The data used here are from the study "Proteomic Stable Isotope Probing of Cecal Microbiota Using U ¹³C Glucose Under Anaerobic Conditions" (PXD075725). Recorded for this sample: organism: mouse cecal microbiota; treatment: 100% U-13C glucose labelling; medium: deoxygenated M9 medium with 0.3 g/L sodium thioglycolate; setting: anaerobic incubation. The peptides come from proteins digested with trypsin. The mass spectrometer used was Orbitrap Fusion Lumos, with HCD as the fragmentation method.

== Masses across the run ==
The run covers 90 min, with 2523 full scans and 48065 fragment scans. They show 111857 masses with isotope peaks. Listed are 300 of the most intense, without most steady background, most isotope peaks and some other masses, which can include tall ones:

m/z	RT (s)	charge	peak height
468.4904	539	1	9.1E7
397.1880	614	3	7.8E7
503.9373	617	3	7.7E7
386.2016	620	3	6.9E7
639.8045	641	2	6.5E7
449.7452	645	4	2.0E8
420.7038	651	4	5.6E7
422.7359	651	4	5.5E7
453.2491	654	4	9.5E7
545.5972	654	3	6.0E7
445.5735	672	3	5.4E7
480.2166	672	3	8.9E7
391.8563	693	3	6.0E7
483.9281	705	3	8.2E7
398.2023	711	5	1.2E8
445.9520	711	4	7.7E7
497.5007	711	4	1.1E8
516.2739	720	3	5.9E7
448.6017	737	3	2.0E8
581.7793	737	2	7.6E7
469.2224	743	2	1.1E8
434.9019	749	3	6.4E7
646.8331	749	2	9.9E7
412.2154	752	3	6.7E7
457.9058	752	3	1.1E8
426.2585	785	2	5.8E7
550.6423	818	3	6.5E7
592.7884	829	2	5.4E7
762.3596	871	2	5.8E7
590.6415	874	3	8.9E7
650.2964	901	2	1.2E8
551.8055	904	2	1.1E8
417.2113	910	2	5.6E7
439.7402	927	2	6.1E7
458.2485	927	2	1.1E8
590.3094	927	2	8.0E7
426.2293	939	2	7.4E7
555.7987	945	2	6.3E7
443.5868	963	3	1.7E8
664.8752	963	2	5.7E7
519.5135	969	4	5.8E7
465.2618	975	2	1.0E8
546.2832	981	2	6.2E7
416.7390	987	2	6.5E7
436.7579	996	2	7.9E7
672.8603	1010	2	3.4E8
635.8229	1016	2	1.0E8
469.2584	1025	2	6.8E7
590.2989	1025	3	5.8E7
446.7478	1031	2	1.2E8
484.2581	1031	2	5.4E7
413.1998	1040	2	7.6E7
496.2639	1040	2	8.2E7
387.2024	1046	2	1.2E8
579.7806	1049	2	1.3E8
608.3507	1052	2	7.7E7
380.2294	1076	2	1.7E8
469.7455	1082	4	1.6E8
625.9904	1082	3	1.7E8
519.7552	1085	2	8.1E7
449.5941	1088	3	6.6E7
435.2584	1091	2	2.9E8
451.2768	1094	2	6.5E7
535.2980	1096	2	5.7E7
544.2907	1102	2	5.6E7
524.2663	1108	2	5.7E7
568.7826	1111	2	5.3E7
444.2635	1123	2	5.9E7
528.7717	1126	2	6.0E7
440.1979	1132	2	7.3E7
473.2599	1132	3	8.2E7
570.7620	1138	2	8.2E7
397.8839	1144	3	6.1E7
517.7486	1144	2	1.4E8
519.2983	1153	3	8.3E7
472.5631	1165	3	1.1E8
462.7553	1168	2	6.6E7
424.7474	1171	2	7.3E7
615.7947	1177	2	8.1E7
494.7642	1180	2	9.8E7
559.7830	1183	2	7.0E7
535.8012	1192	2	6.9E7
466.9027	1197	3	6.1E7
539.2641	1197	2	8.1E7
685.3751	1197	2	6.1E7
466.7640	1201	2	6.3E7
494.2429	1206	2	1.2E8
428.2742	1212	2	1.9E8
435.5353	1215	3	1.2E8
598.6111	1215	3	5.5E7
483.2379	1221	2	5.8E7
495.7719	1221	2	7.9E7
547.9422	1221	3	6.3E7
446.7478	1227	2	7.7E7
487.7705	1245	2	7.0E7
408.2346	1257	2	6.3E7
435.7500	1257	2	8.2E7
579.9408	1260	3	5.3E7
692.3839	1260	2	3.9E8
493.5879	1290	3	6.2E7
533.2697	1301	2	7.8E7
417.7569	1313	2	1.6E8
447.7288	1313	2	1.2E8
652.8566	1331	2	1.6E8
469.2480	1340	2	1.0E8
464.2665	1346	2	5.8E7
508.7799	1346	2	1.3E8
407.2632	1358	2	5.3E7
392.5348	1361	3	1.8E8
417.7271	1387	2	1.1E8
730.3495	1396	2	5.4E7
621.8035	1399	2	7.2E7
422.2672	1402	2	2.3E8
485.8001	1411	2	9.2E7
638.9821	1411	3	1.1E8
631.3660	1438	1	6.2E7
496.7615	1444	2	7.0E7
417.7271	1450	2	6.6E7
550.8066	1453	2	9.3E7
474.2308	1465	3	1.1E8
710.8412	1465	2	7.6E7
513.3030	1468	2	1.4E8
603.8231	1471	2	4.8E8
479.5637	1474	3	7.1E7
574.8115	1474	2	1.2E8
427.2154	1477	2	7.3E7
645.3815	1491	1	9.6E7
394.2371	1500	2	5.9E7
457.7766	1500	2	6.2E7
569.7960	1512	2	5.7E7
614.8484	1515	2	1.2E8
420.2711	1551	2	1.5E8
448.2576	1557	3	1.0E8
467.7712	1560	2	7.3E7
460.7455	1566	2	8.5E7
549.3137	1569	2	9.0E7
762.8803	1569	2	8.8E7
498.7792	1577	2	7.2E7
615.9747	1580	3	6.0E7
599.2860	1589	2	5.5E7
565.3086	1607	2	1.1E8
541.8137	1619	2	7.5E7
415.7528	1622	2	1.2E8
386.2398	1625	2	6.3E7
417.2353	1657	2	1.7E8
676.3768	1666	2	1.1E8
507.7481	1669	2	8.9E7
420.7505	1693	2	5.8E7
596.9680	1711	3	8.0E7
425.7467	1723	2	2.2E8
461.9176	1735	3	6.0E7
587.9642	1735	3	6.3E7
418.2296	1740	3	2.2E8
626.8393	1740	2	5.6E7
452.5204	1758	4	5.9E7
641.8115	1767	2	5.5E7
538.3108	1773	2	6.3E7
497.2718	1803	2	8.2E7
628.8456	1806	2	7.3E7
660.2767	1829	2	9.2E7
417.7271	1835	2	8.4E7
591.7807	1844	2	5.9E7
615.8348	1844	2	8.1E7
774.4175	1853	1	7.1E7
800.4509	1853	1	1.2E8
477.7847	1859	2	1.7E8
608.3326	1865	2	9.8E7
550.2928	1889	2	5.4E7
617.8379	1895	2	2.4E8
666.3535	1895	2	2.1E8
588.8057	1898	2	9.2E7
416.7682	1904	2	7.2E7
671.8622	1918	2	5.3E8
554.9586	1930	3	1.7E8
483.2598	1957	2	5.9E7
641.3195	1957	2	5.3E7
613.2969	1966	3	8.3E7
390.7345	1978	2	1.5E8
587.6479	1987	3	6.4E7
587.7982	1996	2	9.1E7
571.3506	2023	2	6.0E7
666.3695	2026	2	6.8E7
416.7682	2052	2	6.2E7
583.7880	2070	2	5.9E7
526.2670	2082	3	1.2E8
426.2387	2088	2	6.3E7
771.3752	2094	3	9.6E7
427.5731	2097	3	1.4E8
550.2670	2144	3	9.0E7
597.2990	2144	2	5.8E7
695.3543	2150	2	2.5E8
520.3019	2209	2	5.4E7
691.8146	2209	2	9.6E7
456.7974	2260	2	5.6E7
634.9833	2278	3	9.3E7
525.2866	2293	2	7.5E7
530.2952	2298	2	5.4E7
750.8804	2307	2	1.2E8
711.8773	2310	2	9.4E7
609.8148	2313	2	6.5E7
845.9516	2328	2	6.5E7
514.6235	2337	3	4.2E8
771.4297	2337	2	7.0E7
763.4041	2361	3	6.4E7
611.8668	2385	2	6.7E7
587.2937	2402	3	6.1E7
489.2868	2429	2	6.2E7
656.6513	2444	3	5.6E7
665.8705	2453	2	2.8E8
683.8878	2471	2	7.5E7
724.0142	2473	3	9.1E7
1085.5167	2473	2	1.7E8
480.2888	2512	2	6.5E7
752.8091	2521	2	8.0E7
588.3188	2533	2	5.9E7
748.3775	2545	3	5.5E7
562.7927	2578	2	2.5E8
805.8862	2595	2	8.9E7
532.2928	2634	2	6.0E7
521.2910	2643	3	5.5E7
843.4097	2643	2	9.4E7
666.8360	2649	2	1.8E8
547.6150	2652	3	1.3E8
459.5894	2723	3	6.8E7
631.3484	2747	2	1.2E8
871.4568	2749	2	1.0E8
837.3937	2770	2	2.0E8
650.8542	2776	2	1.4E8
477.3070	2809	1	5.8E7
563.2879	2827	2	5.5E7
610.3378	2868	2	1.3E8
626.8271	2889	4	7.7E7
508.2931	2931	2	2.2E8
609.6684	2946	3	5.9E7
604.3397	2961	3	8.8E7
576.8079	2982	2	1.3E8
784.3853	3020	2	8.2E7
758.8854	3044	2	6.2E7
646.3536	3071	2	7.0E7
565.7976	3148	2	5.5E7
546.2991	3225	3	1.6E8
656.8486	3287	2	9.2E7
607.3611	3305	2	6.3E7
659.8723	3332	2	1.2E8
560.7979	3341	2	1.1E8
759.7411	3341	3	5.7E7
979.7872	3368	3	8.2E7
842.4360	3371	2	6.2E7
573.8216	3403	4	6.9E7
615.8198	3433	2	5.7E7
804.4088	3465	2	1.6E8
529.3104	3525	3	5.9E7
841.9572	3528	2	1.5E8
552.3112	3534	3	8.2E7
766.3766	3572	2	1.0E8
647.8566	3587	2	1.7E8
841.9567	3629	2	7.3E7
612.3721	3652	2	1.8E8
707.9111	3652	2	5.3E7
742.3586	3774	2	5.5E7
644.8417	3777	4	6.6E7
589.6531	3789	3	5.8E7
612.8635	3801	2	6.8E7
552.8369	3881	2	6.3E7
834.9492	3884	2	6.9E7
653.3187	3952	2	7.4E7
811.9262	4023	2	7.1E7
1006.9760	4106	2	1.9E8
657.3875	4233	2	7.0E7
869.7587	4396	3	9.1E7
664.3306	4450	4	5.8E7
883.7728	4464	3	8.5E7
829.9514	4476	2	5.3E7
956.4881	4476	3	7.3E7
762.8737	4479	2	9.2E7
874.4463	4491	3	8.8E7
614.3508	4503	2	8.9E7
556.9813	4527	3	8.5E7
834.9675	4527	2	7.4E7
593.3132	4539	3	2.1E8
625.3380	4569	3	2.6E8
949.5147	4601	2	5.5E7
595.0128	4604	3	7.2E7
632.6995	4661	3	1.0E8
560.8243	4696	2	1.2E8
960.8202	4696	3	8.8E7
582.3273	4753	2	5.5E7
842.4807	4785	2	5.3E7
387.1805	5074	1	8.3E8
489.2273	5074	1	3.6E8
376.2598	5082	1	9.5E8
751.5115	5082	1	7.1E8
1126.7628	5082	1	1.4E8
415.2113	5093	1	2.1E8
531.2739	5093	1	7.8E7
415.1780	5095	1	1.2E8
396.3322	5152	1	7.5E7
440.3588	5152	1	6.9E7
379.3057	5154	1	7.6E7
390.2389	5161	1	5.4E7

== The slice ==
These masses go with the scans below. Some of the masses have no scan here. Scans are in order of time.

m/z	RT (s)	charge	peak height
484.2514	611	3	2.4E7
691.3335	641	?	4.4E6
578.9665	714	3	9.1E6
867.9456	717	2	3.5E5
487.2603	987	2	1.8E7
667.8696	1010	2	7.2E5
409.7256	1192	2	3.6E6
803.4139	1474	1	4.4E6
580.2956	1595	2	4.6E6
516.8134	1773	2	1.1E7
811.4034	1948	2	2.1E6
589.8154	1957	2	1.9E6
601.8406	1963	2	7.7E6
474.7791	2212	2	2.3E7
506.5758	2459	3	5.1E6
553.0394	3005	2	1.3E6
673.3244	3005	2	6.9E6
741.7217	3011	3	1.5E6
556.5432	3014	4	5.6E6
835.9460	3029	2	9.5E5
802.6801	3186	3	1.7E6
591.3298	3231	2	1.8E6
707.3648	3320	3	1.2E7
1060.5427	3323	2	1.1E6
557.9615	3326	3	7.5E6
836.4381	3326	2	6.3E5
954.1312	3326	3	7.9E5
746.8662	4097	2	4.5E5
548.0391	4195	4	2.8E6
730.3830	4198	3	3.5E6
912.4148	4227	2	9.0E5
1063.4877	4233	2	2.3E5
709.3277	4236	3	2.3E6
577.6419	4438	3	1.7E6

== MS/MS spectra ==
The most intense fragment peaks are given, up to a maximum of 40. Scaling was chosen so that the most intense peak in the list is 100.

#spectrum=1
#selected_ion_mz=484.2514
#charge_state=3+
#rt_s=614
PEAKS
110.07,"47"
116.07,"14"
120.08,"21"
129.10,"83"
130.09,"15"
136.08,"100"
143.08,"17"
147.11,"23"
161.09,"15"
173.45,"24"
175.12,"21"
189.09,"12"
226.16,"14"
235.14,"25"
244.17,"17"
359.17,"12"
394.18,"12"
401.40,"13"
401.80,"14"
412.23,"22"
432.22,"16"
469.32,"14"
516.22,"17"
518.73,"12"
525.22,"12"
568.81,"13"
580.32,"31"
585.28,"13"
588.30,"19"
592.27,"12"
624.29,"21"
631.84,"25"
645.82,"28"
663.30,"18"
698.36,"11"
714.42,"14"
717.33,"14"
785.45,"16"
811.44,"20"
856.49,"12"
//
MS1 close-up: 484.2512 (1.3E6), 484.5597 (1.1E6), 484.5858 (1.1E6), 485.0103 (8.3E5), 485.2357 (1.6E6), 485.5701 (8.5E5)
Rank 1: STGASHVILGHSER
Match confidence: 0.90
Other contenders: nothing close
What each peak is: 110.07 imm(H) | 161.09 a2+ | 175.12 y1+ | 189.09 b2+ | 585.28 y5+ | 631.84 y12++ | 698.36 y6+ | 811.44 y7+

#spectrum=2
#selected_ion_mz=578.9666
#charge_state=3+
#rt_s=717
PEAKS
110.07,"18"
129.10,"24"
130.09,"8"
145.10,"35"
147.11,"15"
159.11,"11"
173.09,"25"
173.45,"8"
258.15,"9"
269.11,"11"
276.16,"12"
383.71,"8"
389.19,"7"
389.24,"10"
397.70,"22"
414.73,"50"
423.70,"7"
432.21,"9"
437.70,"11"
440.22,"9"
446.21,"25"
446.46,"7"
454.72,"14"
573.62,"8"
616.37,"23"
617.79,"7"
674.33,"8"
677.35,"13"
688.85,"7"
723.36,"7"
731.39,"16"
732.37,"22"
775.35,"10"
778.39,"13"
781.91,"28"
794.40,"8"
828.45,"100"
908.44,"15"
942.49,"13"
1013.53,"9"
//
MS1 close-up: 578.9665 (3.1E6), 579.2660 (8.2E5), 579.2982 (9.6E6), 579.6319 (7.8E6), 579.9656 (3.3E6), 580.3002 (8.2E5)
Rank 1: TAVSGKVENATSGSEVAK
Match confidence: 0.90
Other contenders: nothing close
What each peak is: 129.10 y1-H2O+ | 130.09 y1-NH3+ | 145.10 a2+ | 147.11 y1+ | 159.11 y3++ | 173.09 b2+ | 258.15 y5-H2O++ | 677.35 y7+ | 688.85 y14++ | 723.36 y15-H2O++ | 732.37 y15++ | 778.39 y8+ | 781.91 y16++
Likely interfering peptide: HMKPTQANPDGGIIEK/3 at m/z 579.30, with 269.11 b2+ | 276.16 y2+ | 389.24 y3+ | 616.37 y6+ | 731.39 y7+ | 794.40 b7+ | 828.45 y8+ | 908.44 b8+ | 942.49 y9+ | 1013.53 y10+

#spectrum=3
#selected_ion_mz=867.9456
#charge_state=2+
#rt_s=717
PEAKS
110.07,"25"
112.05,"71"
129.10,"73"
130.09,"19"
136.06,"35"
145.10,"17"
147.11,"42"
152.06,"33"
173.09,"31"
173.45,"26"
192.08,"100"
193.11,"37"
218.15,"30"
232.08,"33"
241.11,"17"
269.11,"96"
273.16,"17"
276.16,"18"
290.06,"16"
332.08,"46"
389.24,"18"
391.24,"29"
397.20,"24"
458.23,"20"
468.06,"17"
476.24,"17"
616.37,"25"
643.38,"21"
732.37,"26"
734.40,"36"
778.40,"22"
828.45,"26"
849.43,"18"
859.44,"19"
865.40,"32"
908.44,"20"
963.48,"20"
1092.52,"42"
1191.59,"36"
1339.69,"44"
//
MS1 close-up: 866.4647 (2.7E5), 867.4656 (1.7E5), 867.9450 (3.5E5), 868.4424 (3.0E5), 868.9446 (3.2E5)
The same neutral mass as scan 2, at another charge and at about the same time. The peaks in common include scan 2's b2+, y1+, y8+ and y15++.
Rank 1: TAVSGKVENATSGSEVAK
Match confidence: 0.99
Other contenders: nothing close
What each peak is: 129.10 y1-H2O+ | 130.09 y1-NH3+ | 145.10 a2+ | 147.11 y1+ | 173.09 b2+ | 218.15 y2+ | 273.16 int(SGK) | 643.38 b7+ | 732.37 y15++ | 778.40 y8+ | 849.43 y9+ | 859.44 precursor-NH3++ | 963.48 y10+ | 1092.52 y11+ | 1191.59 y12+

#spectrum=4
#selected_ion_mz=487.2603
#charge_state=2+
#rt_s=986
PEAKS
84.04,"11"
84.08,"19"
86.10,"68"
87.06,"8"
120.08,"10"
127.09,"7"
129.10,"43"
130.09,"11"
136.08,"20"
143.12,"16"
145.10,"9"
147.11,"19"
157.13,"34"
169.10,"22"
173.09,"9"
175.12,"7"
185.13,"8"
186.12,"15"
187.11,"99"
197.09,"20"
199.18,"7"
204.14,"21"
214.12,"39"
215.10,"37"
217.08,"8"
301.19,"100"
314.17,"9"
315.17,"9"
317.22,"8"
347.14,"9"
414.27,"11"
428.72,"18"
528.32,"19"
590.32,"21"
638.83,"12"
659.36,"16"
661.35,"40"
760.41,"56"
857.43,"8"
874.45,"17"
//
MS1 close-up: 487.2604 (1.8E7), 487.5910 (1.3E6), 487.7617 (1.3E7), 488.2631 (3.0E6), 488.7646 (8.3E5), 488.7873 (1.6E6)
Rank 1: VNTMNIPGK
Match confidence: 0.99
Other contenders: nothing close
What each peak is: 84.08 imm(K-NH3) | 86.10 imm(L/I) | 87.06 imm(N) | 129.10 y1-H2O+ | 130.09 y1-NH3+ | 147.11 y1+ | 186.12 a2+ | 187.11 y2-NH3+ | 197.09 b2-NH3+ | 204.14 y2+ | 214.12 b2+ | 301.19 y3+ | 315.17 b3+ | 347.14 int(NTM) | 414.27 y4+ | 428.72 y8-H2O++ | 528.32 y5+ | 659.36 y6+ | 760.41 y7+ | 857.43 y8-NH3+ | 874.45 y8+

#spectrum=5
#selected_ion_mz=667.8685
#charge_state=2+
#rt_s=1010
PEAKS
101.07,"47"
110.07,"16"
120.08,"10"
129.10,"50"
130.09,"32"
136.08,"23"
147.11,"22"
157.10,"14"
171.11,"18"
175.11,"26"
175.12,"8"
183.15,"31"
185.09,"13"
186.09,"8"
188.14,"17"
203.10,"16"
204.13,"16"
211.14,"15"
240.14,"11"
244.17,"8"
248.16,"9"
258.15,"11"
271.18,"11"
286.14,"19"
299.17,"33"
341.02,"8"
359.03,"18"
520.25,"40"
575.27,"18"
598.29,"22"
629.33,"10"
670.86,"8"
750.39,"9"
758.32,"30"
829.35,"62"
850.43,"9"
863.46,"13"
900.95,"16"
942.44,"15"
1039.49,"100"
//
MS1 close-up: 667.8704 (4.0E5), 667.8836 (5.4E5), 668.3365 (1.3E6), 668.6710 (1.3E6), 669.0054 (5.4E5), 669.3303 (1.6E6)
Rank 1: KELTPSYAIGQK
Match confidence: 0.70
Other contenders: none of these (confidence 0.30)
What each peak is: 101.07 imm(Q) | 129.10 y1-H2O+ | 130.09 y1-NH3+ | 136.08 imm(Y) | 147.11 y1+ | 240.14 b2-H2O+ | 258.15 b2+ | 863.46 y8+

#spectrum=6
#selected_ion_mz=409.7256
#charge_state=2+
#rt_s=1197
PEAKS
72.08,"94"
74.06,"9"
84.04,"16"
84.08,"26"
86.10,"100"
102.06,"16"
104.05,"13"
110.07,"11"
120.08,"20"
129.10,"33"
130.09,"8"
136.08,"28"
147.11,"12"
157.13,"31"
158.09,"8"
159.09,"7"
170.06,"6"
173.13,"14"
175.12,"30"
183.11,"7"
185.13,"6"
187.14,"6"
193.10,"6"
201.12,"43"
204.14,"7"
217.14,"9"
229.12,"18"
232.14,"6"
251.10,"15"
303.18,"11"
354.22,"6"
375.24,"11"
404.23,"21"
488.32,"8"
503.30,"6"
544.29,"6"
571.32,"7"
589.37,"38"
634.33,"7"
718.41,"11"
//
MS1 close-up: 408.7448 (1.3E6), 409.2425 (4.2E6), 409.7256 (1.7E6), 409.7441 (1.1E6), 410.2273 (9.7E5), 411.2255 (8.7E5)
Rank 1: AIEIGMGK
Match confidence: 0.85
Other contenders: none of these (confidence 0.15)
What each peak is: 84.04 imm(E-H2O) | 84.08 imm(K-NH3) | 86.10 imm(L/I) | 102.06 imm(E) | 104.05 imm(M) | 129.10 y1-H2O+ | 130.09 y1-NH3+ | 147.11 y1+ | 157.13 a2+ | 185.13 b2+ | 204.14 y2+ | 634.33 y6+

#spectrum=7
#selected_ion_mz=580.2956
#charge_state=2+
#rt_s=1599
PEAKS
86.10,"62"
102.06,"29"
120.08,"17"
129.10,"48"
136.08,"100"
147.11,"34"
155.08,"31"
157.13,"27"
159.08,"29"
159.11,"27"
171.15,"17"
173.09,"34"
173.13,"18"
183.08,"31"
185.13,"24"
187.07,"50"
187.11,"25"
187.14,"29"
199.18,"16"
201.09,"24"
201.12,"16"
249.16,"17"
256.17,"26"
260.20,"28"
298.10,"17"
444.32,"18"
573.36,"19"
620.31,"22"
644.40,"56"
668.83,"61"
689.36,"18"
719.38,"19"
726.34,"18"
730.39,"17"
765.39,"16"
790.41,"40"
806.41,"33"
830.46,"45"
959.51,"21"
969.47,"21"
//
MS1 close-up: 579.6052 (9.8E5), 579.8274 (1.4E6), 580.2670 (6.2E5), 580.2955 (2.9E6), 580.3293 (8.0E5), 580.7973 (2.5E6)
Rank 1: EAEGEAEAILK
Match confidence: 0.99
Other contenders: nothing close
What each peak is: 86.10 imm(L/I) | 102.06 a1+ | 129.10 y1-H2O+ | 147.11 y1+ | 173.09 a2+ | 183.08 b2-H2O+ | 201.09 b2+ | 260.20 y2+ | 444.32 y4+ | 573.36 y5+ | 644.40 y6+ | 830.46 y8+ | 959.51 y9+

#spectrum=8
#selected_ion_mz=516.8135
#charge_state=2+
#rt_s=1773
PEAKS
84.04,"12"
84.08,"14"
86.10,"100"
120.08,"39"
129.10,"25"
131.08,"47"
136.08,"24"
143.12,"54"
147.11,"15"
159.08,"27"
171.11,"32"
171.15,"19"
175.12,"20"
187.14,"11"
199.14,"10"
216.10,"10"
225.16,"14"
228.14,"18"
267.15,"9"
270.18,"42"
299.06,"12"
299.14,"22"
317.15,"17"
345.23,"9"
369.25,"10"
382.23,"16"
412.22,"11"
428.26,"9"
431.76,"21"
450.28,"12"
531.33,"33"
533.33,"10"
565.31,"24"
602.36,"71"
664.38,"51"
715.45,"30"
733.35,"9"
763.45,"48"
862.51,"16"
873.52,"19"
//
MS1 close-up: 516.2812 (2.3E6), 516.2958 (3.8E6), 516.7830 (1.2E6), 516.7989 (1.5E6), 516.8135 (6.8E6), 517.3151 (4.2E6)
Rank 1: GLVVVDFKR
Match confidence: 0.99
Other contenders: nothing close
What each peak is: 84.08 imm(K-NH3) | 86.10 imm(L/I) | 120.08 imm(F) | 143.12 a2+ | 171.11 b2+ | 171.15 int(VV-CO) | 175.12 y1+ | 199.14 int(VV) | 270.18 b3+ | 369.25 b4+ | 382.23 y6++ | 431.76 y7++ | 450.28 y3+ | 565.31 y4+ | 664.38 y5+ | 763.45 y6+ | 862.51 y7+
Likely interfering peptide: SAGTIASVIGR/2 at m/z 516.30, with 159.08 b2+ | 216.10 b3+ | 317.15 b4+ | 345.23 y3+ | 531.33 y5+ | 602.36 y6+ | 715.45 y7+ | 873.52 y9+

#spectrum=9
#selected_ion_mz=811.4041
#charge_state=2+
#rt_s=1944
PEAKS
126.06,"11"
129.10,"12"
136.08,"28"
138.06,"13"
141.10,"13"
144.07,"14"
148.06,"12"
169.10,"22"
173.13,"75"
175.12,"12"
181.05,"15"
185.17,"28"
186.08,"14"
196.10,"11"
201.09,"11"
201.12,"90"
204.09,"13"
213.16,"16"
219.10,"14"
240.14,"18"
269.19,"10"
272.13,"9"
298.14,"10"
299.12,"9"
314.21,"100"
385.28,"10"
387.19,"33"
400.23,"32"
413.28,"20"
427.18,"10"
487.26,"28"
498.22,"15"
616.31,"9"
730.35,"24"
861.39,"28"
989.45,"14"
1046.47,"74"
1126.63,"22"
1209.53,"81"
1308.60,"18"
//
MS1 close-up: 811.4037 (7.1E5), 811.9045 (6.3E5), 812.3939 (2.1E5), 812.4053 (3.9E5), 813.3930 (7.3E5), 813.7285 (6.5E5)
Rank 1: TVLVYGQMNESPGAR
Match confidence: 0.99
Other contenders: nothing close
What each peak is: 136.08 imm(Y) | 173.13 a2+ | 175.12 y1+ | 185.17 int(VL-CO) | 201.12 b2+ | 213.16 int(VL) | 314.21 b3+ | 385.28 a4+ | 400.23 y4+ | 413.28 b4+ | 487.26 y5+ | 616.31 y6+ | 730.35 y7+ | 861.39 y8+ | 989.45 y9+ | 1046.47 y10+ | 1209.53 y11+ | 1308.60 y12+

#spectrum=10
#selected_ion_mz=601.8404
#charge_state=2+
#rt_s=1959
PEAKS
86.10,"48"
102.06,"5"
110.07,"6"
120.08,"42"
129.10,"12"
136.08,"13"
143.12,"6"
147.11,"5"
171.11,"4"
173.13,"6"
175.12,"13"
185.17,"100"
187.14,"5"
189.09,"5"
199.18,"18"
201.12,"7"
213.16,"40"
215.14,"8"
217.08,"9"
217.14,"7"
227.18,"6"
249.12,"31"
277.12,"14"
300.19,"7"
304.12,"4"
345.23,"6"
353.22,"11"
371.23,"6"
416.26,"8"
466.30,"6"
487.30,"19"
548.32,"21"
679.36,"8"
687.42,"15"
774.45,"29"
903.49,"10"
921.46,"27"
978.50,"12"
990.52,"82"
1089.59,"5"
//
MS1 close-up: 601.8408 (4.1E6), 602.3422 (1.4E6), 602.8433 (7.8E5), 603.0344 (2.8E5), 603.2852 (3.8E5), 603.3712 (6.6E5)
Rank 1: IVSESSIAAGIR
Match confidence: 0.99
Other contenders: nothing close
What each peak is: 86.10 imm(L/I) | 102.06 imm(E) | 143.12 int(GI-CO) | 171.11 int(GI) | 173.13 int(SI-CO) | 175.12 y1+ | 185.17 a2+ | 189.09 int(SE-CO) | 201.12 int(SI) | 213.16 b2+ | 217.08 int(SE) | 300.19 b3+ | 304.12 int(SES) | 345.23 y3+ | 416.26 y4+ | 487.30 y5+ | 687.42 y7+ | 774.45 y8+ | 903.49 y9+ | 990.52 y10+ | 1089.59 y11+

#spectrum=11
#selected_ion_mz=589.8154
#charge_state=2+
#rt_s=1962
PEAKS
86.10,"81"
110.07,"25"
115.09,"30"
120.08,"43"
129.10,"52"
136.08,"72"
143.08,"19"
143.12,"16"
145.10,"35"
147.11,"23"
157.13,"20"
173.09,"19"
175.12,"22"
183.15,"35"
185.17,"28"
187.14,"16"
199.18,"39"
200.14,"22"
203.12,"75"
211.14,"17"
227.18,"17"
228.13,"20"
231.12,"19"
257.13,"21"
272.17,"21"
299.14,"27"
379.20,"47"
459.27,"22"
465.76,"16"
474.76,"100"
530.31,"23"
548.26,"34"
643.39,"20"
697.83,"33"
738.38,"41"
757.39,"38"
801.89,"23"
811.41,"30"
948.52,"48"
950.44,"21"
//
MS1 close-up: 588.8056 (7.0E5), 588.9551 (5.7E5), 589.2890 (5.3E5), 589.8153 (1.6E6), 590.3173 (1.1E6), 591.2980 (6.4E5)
Rank 1: MVPLTNTFQK
Match confidence: 0.55
Other contenders: none of these (confidence 0.45)
What each peak is: 86.10 imm(L/I) | 120.08 imm(F) | 129.10 y1-H2O+ | 147.11 y1+ | 203.12 a2+ | 231.12 b2+ | 465.76 y8-H2O++ | 474.76 y8++ | 738.38 y6+ | 757.39 b7+ | 948.52 y8+

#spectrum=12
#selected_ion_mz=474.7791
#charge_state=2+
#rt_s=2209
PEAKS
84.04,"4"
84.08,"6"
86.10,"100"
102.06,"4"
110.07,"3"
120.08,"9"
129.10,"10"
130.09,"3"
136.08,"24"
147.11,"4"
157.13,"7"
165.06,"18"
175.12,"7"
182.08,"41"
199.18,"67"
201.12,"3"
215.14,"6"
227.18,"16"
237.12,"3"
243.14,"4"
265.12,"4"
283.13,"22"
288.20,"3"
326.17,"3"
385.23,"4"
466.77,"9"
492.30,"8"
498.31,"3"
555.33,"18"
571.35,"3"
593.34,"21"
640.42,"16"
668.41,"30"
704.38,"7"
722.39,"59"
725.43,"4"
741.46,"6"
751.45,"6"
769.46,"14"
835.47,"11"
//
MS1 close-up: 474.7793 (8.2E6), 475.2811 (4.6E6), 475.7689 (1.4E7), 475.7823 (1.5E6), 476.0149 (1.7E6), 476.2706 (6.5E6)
Rank 1: IIETGFLR
Match confidence: 0.99
Other contenders: nothing close
What each peak is: 84.04 imm(E-H2O) | 86.10 imm(L/I) | 102.06 imm(E) | 120.08 imm(F) | 175.12 y1+ | 199.18 a2+ | 215.14 int(IE-CO) | 227.18 b2+ | 243.14 int(IE) | 288.20 y2+ | 492.30 y4+ | 593.34 y5+ | 704.38 y6-H2O+ | 722.39 y6+ | 835.47 y7+

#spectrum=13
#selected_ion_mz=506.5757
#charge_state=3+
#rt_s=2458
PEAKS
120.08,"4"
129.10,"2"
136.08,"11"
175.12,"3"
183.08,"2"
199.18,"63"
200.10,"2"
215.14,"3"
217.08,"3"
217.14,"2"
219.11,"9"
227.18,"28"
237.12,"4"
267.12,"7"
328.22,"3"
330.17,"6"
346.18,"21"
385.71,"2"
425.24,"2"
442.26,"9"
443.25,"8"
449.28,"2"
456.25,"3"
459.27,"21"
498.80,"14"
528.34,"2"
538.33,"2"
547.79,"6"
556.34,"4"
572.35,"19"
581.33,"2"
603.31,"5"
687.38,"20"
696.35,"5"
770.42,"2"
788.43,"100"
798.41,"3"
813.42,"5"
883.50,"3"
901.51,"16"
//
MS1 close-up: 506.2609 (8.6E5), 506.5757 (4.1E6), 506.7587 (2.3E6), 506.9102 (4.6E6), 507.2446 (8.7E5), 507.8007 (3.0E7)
Rank 1: YMEPSTIDMFRK
Match confidence: 0.90
Other contenders: nothing close
What each peak is: 120.08 imm(F) | 129.10 y1-H2O+ | 136.08 imm(Y) | 267.12 a2+ | 547.79 y9++ | 581.33 y4+ | 603.31 y10-H2O++ | 696.35 y5+

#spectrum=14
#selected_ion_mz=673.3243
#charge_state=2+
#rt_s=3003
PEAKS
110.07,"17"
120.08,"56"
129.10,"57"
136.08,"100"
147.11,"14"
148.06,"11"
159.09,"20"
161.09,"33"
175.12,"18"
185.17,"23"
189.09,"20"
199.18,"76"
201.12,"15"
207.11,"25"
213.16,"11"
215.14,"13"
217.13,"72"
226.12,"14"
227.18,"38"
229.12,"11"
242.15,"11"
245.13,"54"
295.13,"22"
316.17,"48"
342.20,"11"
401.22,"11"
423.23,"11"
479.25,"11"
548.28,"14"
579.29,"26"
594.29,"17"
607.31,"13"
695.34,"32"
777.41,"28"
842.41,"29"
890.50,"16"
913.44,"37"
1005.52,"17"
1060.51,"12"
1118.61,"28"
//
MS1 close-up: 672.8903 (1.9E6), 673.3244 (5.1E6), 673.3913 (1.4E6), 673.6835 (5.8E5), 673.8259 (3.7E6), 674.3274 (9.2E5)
Rank 1: TSPFAFTGNKFE
Match confidence: 0.99
Other contenders: nothing close
What each peak is: 120.08 imm(F) | 148.06 y1+ | 161.09 a2+ | 189.09 b2+ | 295.13 y2+ | 316.17 int(PFA) | 401.22 int(TGNK) | 423.23 y3+ | 579.29 y10++ | 594.29 y5+ | 695.34 y6+ | 842.41 y7+ | 913.44 y8+ | 1060.51 y9+

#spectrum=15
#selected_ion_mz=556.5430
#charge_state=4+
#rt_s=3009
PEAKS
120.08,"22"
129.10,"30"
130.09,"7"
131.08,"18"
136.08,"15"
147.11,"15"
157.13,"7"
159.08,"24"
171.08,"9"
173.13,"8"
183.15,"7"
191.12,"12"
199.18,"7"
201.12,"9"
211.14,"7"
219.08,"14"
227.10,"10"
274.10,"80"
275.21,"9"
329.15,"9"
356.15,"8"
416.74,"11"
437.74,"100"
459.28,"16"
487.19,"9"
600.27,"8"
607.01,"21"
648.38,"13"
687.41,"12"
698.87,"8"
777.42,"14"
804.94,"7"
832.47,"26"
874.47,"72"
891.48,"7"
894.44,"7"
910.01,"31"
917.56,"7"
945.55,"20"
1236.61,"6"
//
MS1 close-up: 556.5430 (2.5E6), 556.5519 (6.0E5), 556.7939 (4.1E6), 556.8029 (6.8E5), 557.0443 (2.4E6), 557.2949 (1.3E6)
Rank 1: no confident match

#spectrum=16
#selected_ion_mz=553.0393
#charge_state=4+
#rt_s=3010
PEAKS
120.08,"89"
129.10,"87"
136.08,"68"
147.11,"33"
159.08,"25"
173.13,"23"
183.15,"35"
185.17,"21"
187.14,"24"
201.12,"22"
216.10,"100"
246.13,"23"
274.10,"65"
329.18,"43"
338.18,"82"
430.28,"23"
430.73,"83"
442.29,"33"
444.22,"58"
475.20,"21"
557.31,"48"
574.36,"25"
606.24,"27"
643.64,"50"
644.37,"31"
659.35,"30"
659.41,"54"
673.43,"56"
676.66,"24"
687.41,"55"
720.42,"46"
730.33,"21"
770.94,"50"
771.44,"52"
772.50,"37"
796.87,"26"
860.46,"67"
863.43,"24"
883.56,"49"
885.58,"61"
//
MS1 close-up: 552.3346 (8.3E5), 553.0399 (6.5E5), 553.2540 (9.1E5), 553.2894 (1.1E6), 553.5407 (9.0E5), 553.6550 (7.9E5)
Rank 1: TGDMPLVLHGGTGIPEDMIKK
Match confidence: 0.60
Other contenders: none of these (confidence 0.40)
What each peak is: 129.10 y1-H2O+ | 147.11 y1+ | 159.08 b2+ | 274.10 b3+ | 430.73 y7++ | 557.31 y10-H2O++ | 860.46 y7+

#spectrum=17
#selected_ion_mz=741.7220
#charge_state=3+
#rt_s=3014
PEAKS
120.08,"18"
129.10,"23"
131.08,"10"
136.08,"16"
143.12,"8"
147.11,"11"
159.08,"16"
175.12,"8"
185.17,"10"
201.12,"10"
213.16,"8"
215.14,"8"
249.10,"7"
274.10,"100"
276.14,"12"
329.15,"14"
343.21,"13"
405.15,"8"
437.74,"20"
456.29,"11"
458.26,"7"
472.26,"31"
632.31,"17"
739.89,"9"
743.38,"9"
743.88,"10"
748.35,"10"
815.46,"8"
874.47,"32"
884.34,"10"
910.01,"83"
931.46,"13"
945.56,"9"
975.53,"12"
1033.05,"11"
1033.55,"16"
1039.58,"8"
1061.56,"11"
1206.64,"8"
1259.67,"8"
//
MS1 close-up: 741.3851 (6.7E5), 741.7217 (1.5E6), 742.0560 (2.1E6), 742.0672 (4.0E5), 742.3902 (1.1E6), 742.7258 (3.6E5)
Rank 1: unknown

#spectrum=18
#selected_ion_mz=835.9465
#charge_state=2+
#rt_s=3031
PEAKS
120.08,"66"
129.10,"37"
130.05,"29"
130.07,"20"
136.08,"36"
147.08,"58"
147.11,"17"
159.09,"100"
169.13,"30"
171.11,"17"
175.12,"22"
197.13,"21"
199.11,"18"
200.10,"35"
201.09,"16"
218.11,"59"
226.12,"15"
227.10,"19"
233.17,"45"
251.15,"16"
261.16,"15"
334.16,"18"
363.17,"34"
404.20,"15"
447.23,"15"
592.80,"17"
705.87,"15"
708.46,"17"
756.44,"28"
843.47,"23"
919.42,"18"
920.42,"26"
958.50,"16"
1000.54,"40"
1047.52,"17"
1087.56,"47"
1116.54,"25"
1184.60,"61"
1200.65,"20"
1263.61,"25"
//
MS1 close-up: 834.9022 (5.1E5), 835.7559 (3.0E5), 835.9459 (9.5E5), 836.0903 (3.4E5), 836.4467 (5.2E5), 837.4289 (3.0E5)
Rank 1: FITNGDSDIHLVLAR
Match confidence: 0.60
Other contenders: none of these (confidence 0.40)
What each peak is: 120.08 imm(F) | 175.12 y1+ | 233.17 a2+ | 261.16 b2+ | 705.87 y13++ | 708.46 y6+

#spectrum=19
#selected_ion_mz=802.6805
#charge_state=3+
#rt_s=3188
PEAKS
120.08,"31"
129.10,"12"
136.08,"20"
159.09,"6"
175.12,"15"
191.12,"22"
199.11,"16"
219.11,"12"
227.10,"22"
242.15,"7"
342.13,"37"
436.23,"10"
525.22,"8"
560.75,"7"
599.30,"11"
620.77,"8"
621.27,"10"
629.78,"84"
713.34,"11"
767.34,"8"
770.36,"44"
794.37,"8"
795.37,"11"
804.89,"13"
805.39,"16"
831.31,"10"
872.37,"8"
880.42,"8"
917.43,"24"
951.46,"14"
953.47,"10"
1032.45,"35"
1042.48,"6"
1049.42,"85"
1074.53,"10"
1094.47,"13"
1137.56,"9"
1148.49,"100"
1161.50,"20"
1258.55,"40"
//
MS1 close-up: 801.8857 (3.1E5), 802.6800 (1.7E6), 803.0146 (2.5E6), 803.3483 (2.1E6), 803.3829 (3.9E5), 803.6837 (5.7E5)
Rank 1: AFAEDREDDVPEDFGNYNFR
Match confidence: 0.99
Other contenders: nothing close
What each peak is: 120.08 imm(F) | 136.08 imm(Y) | 175.12 y1+ | 191.12 a2+ | 199.11 int(PE-CO) | 219.11 b2+ | 227.10 int(PE) | 342.13 int(PED) | 436.23 y3+ | 525.22 b9++ | 599.30 y4+ | 620.77 y10-H2O++ | 621.27 y10-NH3++ | 629.78 y10++ | 713.34 y5+ | 770.36 y6+ | 917.43 y7+ | 1032.45 y8+ | 1049.42 b9+ | 1094.47 y18++ | 1148.49 b10+ | 1161.50 y9+ | 1258.55 y10+

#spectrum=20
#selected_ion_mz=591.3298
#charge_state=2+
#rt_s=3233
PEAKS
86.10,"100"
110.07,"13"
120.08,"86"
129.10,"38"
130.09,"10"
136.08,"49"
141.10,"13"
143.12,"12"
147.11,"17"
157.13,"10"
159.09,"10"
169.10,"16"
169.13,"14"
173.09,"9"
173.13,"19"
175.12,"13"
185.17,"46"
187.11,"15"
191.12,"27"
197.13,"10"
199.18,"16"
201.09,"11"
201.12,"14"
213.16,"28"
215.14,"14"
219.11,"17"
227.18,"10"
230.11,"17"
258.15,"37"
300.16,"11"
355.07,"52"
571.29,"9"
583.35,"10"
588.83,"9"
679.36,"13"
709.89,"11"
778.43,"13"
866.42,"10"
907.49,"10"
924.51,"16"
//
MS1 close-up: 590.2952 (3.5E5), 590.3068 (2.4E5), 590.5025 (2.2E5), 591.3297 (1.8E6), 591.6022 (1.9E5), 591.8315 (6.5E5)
Rank 1: VLADLALNNPAA
Match confidence: 0.65
Other contenders: none of these (confidence 0.35)
What each peak is: 86.10 imm(L/I) | 185.17 a2+ | 213.16 b2+ | 258.15 y3+ | 300.16 int(LAD) | 583.35 b6+ | 907.49 b9-NH3+ | 924.51 b9+

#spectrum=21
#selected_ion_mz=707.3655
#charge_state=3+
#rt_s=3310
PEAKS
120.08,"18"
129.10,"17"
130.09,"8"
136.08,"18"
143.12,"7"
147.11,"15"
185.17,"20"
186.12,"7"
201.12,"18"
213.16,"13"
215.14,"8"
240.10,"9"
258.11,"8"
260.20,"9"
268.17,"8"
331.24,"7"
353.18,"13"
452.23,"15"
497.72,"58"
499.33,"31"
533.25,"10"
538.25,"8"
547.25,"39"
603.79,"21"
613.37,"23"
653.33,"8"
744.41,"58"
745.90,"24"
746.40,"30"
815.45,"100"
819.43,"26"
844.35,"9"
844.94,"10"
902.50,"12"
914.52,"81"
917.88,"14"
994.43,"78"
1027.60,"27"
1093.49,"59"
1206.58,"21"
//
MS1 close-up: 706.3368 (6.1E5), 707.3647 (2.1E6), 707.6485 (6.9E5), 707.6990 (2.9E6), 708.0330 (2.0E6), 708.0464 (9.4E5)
Rank 1: NVHTPGDSADVLVAMNPAALK
Match confidence: 0.99
Other contenders: nothing close
What each peak is: 129.10 y1-H2O+ | 130.09 y1-NH3+ | 147.11 y1+ | 185.17 int(VL-CO) | 186.12 a2+ | 213.16 int(VL) | 260.20 y2+ | 331.24 y3+ | 452.23 b4+ | 497.72 b10++ | 499.33 y5+ | 538.25 b11-H2O++ | 547.25 b11++ | 603.79 b12++ | 613.37 y6+ | 653.33 b13++ | 744.41 y7+ | 815.45 y8+ | 914.52 y9+ | 994.43 b10+ | 1027.60 y10+ | 1093.49 b11+ | 1206.58 b12+

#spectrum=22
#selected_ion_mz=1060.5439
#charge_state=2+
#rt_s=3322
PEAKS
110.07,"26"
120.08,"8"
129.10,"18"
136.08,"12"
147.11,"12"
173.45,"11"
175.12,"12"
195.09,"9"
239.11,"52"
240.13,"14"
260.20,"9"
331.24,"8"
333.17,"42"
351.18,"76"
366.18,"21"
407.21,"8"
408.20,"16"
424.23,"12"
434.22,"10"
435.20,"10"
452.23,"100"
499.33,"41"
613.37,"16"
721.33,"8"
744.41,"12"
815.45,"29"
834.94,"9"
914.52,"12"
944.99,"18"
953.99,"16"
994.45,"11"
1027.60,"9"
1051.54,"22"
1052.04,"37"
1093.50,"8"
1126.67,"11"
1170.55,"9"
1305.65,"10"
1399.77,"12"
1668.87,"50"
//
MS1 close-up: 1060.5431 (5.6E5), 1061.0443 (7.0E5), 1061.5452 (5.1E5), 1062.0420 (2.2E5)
Same neutral mass as scan 21, at another charge and at about the same time. Recurring here: that scan's y2+, y3+, y5+, y6+, y7+, y8+, y9+ and y10+.
Rank 1: NVHTPGDSADVLVAMNPAALK
Match confidence: 0.99
Other contenders: nothing close
What each peak is: 110.07 imm(H) | 129.10 y1-H2O+ | 147.11 y1+ | 239.11 int(HT) | 240.13 int(PAA) | 260.20 y2+ | 331.24 y3+ | 333.17 b3-H2O+ | 351.18 b3+ | 424.23 a4+ | 434.22 b4-H2O+ | 435.20 b4-NH3+ | 452.23 b4+ | 499.33 y5+ | 613.37 y6+ | 721.33 b7+ | 744.41 y7+ | 815.45 y8+ | 834.94 y17++ | 914.52 y9+ | 944.99 y19-H2O++ | 953.99 y19++ | 1027.60 y10+ | 1051.54 precursor-H2O++ | 1052.04 precursor-NH3++ | 1093.50 b11+ | 1126.67 y11+ | 1305.65 b13+ | 1399.77 y14+ | 1668.87 y17+

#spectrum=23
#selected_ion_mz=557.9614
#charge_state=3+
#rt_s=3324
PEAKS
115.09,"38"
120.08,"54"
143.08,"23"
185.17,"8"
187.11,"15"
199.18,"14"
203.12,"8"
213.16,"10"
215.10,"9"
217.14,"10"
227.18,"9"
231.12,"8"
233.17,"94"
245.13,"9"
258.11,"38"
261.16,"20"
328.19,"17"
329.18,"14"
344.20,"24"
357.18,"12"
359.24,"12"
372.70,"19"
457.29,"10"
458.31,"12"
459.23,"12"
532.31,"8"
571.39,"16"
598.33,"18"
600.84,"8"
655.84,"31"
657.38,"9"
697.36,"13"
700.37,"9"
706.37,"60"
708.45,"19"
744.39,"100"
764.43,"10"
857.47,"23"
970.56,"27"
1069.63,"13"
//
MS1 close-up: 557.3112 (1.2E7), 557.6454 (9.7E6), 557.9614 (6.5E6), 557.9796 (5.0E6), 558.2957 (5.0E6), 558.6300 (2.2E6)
Rank 1: FITN[+0.9840]GDSDIHLVLAR
Match confidence: 0.99
Other contenders: nothing close
What each peak is: 120.08 imm(F) | 185.17 int(LV-CO) | 213.16 int(LV) | 233.17 a2+ | 261.16 b2+ | 344.20 b3-H2O+ | 359.24 y3+ | 458.31 y4+ | 459.23 b4-H2O+ | 571.39 y5+ | 598.33 y11++ | 655.84 y12++ | 697.36 y13-H2O++ | 706.37 y13++ | 708.45 y6+

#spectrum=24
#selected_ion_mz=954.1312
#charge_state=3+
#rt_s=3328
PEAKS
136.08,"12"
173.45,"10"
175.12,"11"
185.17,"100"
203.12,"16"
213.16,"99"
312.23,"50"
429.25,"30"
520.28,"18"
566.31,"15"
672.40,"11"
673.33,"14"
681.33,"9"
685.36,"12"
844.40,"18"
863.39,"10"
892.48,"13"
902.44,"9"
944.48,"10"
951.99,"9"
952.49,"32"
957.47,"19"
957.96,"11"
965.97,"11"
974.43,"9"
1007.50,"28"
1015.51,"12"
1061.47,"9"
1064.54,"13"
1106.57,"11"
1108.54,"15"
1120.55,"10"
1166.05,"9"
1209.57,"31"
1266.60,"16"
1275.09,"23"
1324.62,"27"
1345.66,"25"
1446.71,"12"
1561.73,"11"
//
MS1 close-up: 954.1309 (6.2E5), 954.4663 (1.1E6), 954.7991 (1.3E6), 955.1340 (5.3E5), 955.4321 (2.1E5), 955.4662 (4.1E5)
Rank 1: IVVMSDGEVQQIDTPQYLYDHPANK
Match confidence: 0.99
Other contenders: nothing close
What each peak is: 136.08 imm(Y) | 185.17 a2+ | 213.16 b2+ | 312.23 b3+ | 429.25 y4+ | 566.31 y5+ | 673.33 y11++ | 681.33 y6+ | 844.40 y7+ | 965.97 y16++ | 1015.51 y17++ | 1108.54 y19++ | 1120.55 y9+ | 1166.05 y20++ | 1209.57 y21++ | 1275.09 y22++ | 1324.62 y23++ | 1345.66 y11+ | 1446.71 y12+ | 1561.73 y13+

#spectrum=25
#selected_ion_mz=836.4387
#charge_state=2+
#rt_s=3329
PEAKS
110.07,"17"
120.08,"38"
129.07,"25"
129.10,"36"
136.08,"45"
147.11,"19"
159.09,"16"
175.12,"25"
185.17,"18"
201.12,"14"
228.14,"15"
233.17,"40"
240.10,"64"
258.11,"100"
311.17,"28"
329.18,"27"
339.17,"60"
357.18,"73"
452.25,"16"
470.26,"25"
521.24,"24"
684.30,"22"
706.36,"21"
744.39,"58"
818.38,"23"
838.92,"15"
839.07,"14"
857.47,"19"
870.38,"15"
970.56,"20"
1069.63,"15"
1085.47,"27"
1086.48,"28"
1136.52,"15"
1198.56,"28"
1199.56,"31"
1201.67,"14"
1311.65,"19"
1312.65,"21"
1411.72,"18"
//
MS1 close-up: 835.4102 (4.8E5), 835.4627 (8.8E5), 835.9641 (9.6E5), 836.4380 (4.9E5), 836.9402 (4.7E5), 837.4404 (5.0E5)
Rank 1: FITN[+0.9840]GDSDIHLVLAR
Match confidence: 0.30
Other contenders: none of these (confidence 0.70)
What each peak is: 110.07 imm(H) | 120.08 imm(F) | 175.12 y1+ | 233.17 a2+ | 706.36 y13++ | 1411.72 y13+

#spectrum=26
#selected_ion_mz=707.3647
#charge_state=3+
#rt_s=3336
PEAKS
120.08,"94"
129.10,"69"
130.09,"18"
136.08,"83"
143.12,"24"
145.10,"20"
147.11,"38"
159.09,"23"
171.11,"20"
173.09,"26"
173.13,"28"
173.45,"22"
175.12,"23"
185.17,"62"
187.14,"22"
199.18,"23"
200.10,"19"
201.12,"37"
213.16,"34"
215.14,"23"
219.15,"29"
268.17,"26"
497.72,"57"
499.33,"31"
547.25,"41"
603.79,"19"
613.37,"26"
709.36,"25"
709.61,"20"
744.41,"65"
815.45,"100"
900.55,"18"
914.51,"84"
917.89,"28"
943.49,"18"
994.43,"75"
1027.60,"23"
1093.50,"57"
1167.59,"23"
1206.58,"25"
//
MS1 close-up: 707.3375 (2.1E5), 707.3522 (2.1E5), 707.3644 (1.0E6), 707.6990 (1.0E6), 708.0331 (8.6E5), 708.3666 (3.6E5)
Same neutral mass as scan 22, in a different charge state and at about the same time. Shared peaks include scan 22's b11+, y1+, y5+, y6+, y7+, y8+, y9+ and y10+.
Rank 1: NVHTPGDSADVLVAMNPAALK
Match confidence: 0.90
Other contenders: nothing close
What each peak is: 129.10 y1-H2O+ | 130.09 y1-NH3+ | 143.12 int(VA-CO) | 147.11 y1+ | 171.11 int(VA) | 185.17 int(VL-CO) | 213.16 int(VL) | 497.72 b10++ | 499.33 y5+ | 547.25 b11++ | 603.79 b12++ | 613.37 y6+ | 744.41 y7+ | 815.45 y8+ | 914.51 y9+ | 994.43 b10+ | 1027.60 y10+ | 1093.50 b11+ | 1206.58 b12+

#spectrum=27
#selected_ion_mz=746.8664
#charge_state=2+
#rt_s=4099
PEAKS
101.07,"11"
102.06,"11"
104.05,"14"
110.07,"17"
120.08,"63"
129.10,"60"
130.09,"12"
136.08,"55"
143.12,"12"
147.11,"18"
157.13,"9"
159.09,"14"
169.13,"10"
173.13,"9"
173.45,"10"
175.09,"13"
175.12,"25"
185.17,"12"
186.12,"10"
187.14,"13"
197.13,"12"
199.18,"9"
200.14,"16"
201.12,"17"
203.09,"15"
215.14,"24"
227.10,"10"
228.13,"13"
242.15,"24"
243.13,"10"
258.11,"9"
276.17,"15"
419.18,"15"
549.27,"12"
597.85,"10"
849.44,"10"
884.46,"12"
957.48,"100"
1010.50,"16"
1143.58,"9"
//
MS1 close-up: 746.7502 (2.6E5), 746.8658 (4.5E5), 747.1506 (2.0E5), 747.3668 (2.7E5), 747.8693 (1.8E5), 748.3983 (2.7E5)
Rank 1: MAFSVPEWEQLR
Match confidence: 0.90
Other contenders: nothing close
What each peak is: 101.07 imm(Q) | 102.06 imm(E) | 104.05 imm(M) | 120.08 imm(F) | 159.09 imm(W) | 175.09 a2+ | 175.12 y1+ | 203.09 b2+ | 419.18 b4-H2O+ | 957.48 y7+ | 1143.58 y9+

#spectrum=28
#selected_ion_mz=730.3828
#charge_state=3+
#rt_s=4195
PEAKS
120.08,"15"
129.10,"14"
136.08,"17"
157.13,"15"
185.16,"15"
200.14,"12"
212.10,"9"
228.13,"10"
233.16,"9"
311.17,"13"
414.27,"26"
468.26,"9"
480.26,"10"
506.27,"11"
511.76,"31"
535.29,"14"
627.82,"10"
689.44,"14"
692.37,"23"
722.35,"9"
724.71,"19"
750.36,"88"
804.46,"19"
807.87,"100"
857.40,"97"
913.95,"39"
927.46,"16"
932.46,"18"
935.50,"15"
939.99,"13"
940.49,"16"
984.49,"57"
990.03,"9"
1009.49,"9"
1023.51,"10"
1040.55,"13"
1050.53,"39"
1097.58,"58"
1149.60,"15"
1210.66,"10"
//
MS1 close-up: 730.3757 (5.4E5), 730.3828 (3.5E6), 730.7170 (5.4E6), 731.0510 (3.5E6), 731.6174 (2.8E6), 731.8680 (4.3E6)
Rank 1: NPVDMKEILVDMDFKPGIK
Match confidence: 0.99
Other contenders: nothing close
What each peak is: 120.08 imm(F) | 129.10 y1-H2O+ | 212.10 b2+ | 311.17 b3+ | 414.27 y4+ | 468.26 y8++ | 627.82 b11++ | 689.44 y6+ | 692.37 y18+++ | 724.71 precursor-NH3+++ | 804.46 y7+ | 927.46 b8+ | 935.50 y8+ | 939.99 y16++ | 940.49 y16++ M+1 | 1023.51 b9-NH3+ | 1040.55 b9+ | 1050.53 y9+ | 1149.60 y10+

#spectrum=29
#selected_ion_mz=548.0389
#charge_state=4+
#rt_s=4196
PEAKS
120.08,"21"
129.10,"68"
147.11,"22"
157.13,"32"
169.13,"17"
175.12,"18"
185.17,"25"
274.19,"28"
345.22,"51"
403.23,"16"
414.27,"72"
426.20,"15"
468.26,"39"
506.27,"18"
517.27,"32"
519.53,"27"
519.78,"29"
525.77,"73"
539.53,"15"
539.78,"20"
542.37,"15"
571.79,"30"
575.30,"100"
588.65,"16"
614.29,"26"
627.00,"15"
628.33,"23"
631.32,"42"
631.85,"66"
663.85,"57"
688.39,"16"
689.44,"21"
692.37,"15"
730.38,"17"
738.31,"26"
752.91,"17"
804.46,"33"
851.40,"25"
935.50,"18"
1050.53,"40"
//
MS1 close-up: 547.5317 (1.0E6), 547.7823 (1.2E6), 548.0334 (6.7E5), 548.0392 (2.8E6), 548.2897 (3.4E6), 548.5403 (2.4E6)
The same neutral mass as scan 28, at another charge and at about the same time. Recurring here: that scan's y4+, y6+, y7+, y8+, y8++, y9+ and y18+++.
Rank 1: NPVDMKEILVDMDFKPGIK
Match confidence: 0.99
Other contenders: nothing close
What each peak is: 120.08 imm(F) | 129.10 y1-H2O+ | 147.11 y1+ | 345.22 y6++ | 414.27 y4+ | 426.20 b4+ | 468.26 y8++ | 519.53 y18++++ | 519.78 y18++++ M+1 | 525.77 y9++ | 542.37 y5+ | 575.30 y10++ | 588.65 y15+++ | 627.00 y16+++ | 631.85 y11++ | 688.39 y12++ | 689.44 y6+ | 692.37 y18+++ | 752.91 y13++ | 804.46 y7+ | 935.50 y8+ | 1050.53 y9+

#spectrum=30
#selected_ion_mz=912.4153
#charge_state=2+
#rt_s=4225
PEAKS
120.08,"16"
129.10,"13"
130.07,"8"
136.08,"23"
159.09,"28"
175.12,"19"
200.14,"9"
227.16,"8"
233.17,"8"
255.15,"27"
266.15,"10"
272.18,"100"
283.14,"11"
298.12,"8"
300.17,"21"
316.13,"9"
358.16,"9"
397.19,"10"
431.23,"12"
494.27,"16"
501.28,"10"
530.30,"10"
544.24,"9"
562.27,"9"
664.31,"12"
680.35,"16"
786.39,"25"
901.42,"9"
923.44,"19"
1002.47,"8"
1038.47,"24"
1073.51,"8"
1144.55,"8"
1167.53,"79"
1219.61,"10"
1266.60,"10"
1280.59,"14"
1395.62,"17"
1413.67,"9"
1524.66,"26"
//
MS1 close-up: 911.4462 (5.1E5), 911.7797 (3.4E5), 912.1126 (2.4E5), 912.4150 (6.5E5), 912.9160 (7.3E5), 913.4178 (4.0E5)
Rank 1: WIEDLEDNEWGYVR
Match confidence: 0.99
Other contenders: nothing close
What each peak is: 136.08 imm(Y) | 159.09 imm(W) | 175.12 y1+ | 272.18 a2+ | 300.17 b2+ | 358.16 int(IED) | 494.27 y4+ | 544.24 b4+ | 680.35 y5+ | 923.44 y7+ | 1038.47 y8+ | 1280.59 y10+ | 1395.62 y11+ | 1524.66 y12+
Likely interfering peptide: NMVTGAAQM[+15.9949]DGAIIVVAATDGPMPQTR/3 at m/z 911.11, with 501.28 y4+ | 786.39 y7+ | 901.42 y8+ | 1002.47 y9+ | 1073.51 y10+ | 1144.55 y11+

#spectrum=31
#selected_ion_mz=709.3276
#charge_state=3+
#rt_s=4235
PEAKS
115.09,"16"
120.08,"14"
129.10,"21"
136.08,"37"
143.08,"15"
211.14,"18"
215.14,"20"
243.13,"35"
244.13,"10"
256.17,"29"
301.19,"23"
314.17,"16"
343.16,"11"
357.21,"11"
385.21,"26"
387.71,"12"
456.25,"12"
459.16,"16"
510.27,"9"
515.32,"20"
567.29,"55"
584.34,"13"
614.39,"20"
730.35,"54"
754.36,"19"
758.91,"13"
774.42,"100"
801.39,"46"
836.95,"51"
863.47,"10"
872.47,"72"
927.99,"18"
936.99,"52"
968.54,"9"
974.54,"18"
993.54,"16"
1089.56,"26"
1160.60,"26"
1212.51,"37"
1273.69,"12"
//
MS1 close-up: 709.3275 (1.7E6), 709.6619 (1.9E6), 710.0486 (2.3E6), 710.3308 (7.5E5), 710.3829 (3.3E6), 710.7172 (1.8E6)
Rank 1: KYWFEPDMDIAYGTYAR
Match confidence: 0.90
Other contenders: nothing close
What each peak is: 120.08 imm(F) | 136.08 imm(Y) | 459.16 int(PDMD) | 510.27 y4+ | 567.29 y5+ | 730.35 y6+ | 754.36 b5+ | 801.39 y7+ | 1212.51 b9+
Likely interfering peptide: AALEAGVDKLADTVC[+57.0215]VTLGPK/3 at m/z 710.05, with 143.08 b2+ | 256.17 b3+ | 301.19 y3+ | 385.21 b4+ | 456.25 b5+ | 515.32 y5+ | 614.39 y6+ | 774.42 y7+ | 968.54 b10+ | 974.54 y9+ | 1089.56 y10+ | 1160.60 y11+ | 1273.69 y12+

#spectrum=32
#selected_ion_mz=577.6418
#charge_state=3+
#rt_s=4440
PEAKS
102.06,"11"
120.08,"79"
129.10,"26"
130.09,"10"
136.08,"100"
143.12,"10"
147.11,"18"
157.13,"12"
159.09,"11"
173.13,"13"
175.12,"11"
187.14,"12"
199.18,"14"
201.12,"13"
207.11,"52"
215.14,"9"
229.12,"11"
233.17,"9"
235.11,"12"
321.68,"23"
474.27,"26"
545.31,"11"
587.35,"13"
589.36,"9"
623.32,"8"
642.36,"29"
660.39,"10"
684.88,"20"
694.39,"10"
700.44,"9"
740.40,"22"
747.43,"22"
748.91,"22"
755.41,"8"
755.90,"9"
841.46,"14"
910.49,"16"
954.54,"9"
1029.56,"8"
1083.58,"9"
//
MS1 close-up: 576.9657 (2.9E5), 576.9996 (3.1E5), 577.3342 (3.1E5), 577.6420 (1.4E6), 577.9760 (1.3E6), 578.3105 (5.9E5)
Rank 1: AYQSVVELFYDRLK
Match confidence: 0.99
Other contenders: nothing close
What each peak is: 102.06 imm(E) | 120.08 imm(F) | 129.10 y1-H2O+ | 130.09 y1-NH3+ | 136.08 imm(Y) | 147.11 y1+ | 201.12 int(VE-CO) | 207.11 a2+ | 229.12 int(VE) | 235.11 b2+ | 684.88 y11++ | 694.39 y5+ | 740.40 y12-NH3++ | 748.91 y12++ | 841.46 y6+ | 954.54 y7+ | 1083.58 y8+

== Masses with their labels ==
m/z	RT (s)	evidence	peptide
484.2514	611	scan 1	STGASHVILGHSER
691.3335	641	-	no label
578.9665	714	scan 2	TAVSGKVENATSGSEVAK
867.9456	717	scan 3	TAVSGKVENATSGSEVAK
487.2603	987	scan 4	VNTMNIPGK
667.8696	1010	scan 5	KELTPSYAIGQK (uncertain)
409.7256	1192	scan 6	AIEIGMGK
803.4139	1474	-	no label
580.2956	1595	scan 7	EAEGEAEAILK
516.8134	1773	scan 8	GLVVVDFKR
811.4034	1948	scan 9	TVLVYGQMNESPGAR
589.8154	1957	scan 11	MVPLTNTFQK (uncertain)
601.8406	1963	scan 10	IVSESSIAAGIR
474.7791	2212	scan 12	IIETGFLR
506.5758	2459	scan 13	YMEPSTIDMFRK
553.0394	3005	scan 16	TGDMPLVLHGGTGIPEDMIKK (uncertain)
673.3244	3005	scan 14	TSPFAFTGNKFE
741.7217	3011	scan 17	no label
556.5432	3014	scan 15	no label
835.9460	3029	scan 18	FITNGDSDIHLVLAR (uncertain)
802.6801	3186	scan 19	AFAEDREDDVPEDFGNYNFR
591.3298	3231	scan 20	VLADLALNNPAA (uncertain)
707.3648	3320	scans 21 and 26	NVHTPGDSADVLVAMNPAALK
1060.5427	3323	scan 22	NVHTPGDSADVLVAMNPAALK
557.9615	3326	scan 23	FITN[+0.9840]GDSDIHLVLAR
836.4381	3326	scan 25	FITN[+0.9840]GDSDIHLVLAR (only a guess)
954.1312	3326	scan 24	IVVMSDGEVQQIDTPQYLYDHPANK
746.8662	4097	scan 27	MAFSVPEWEQLR
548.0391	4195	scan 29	NPVDMKEILVDMDFKPGIK
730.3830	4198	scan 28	NPVDMKEILVDMDFKPGIK
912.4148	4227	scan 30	WIEDLEDNEWGYVR
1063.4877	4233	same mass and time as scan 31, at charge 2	KYWFEPDMDIAYGTYAR
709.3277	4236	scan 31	KYWFEPDMDIAYGTYAR
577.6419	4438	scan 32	AYQSVVELFYDRLK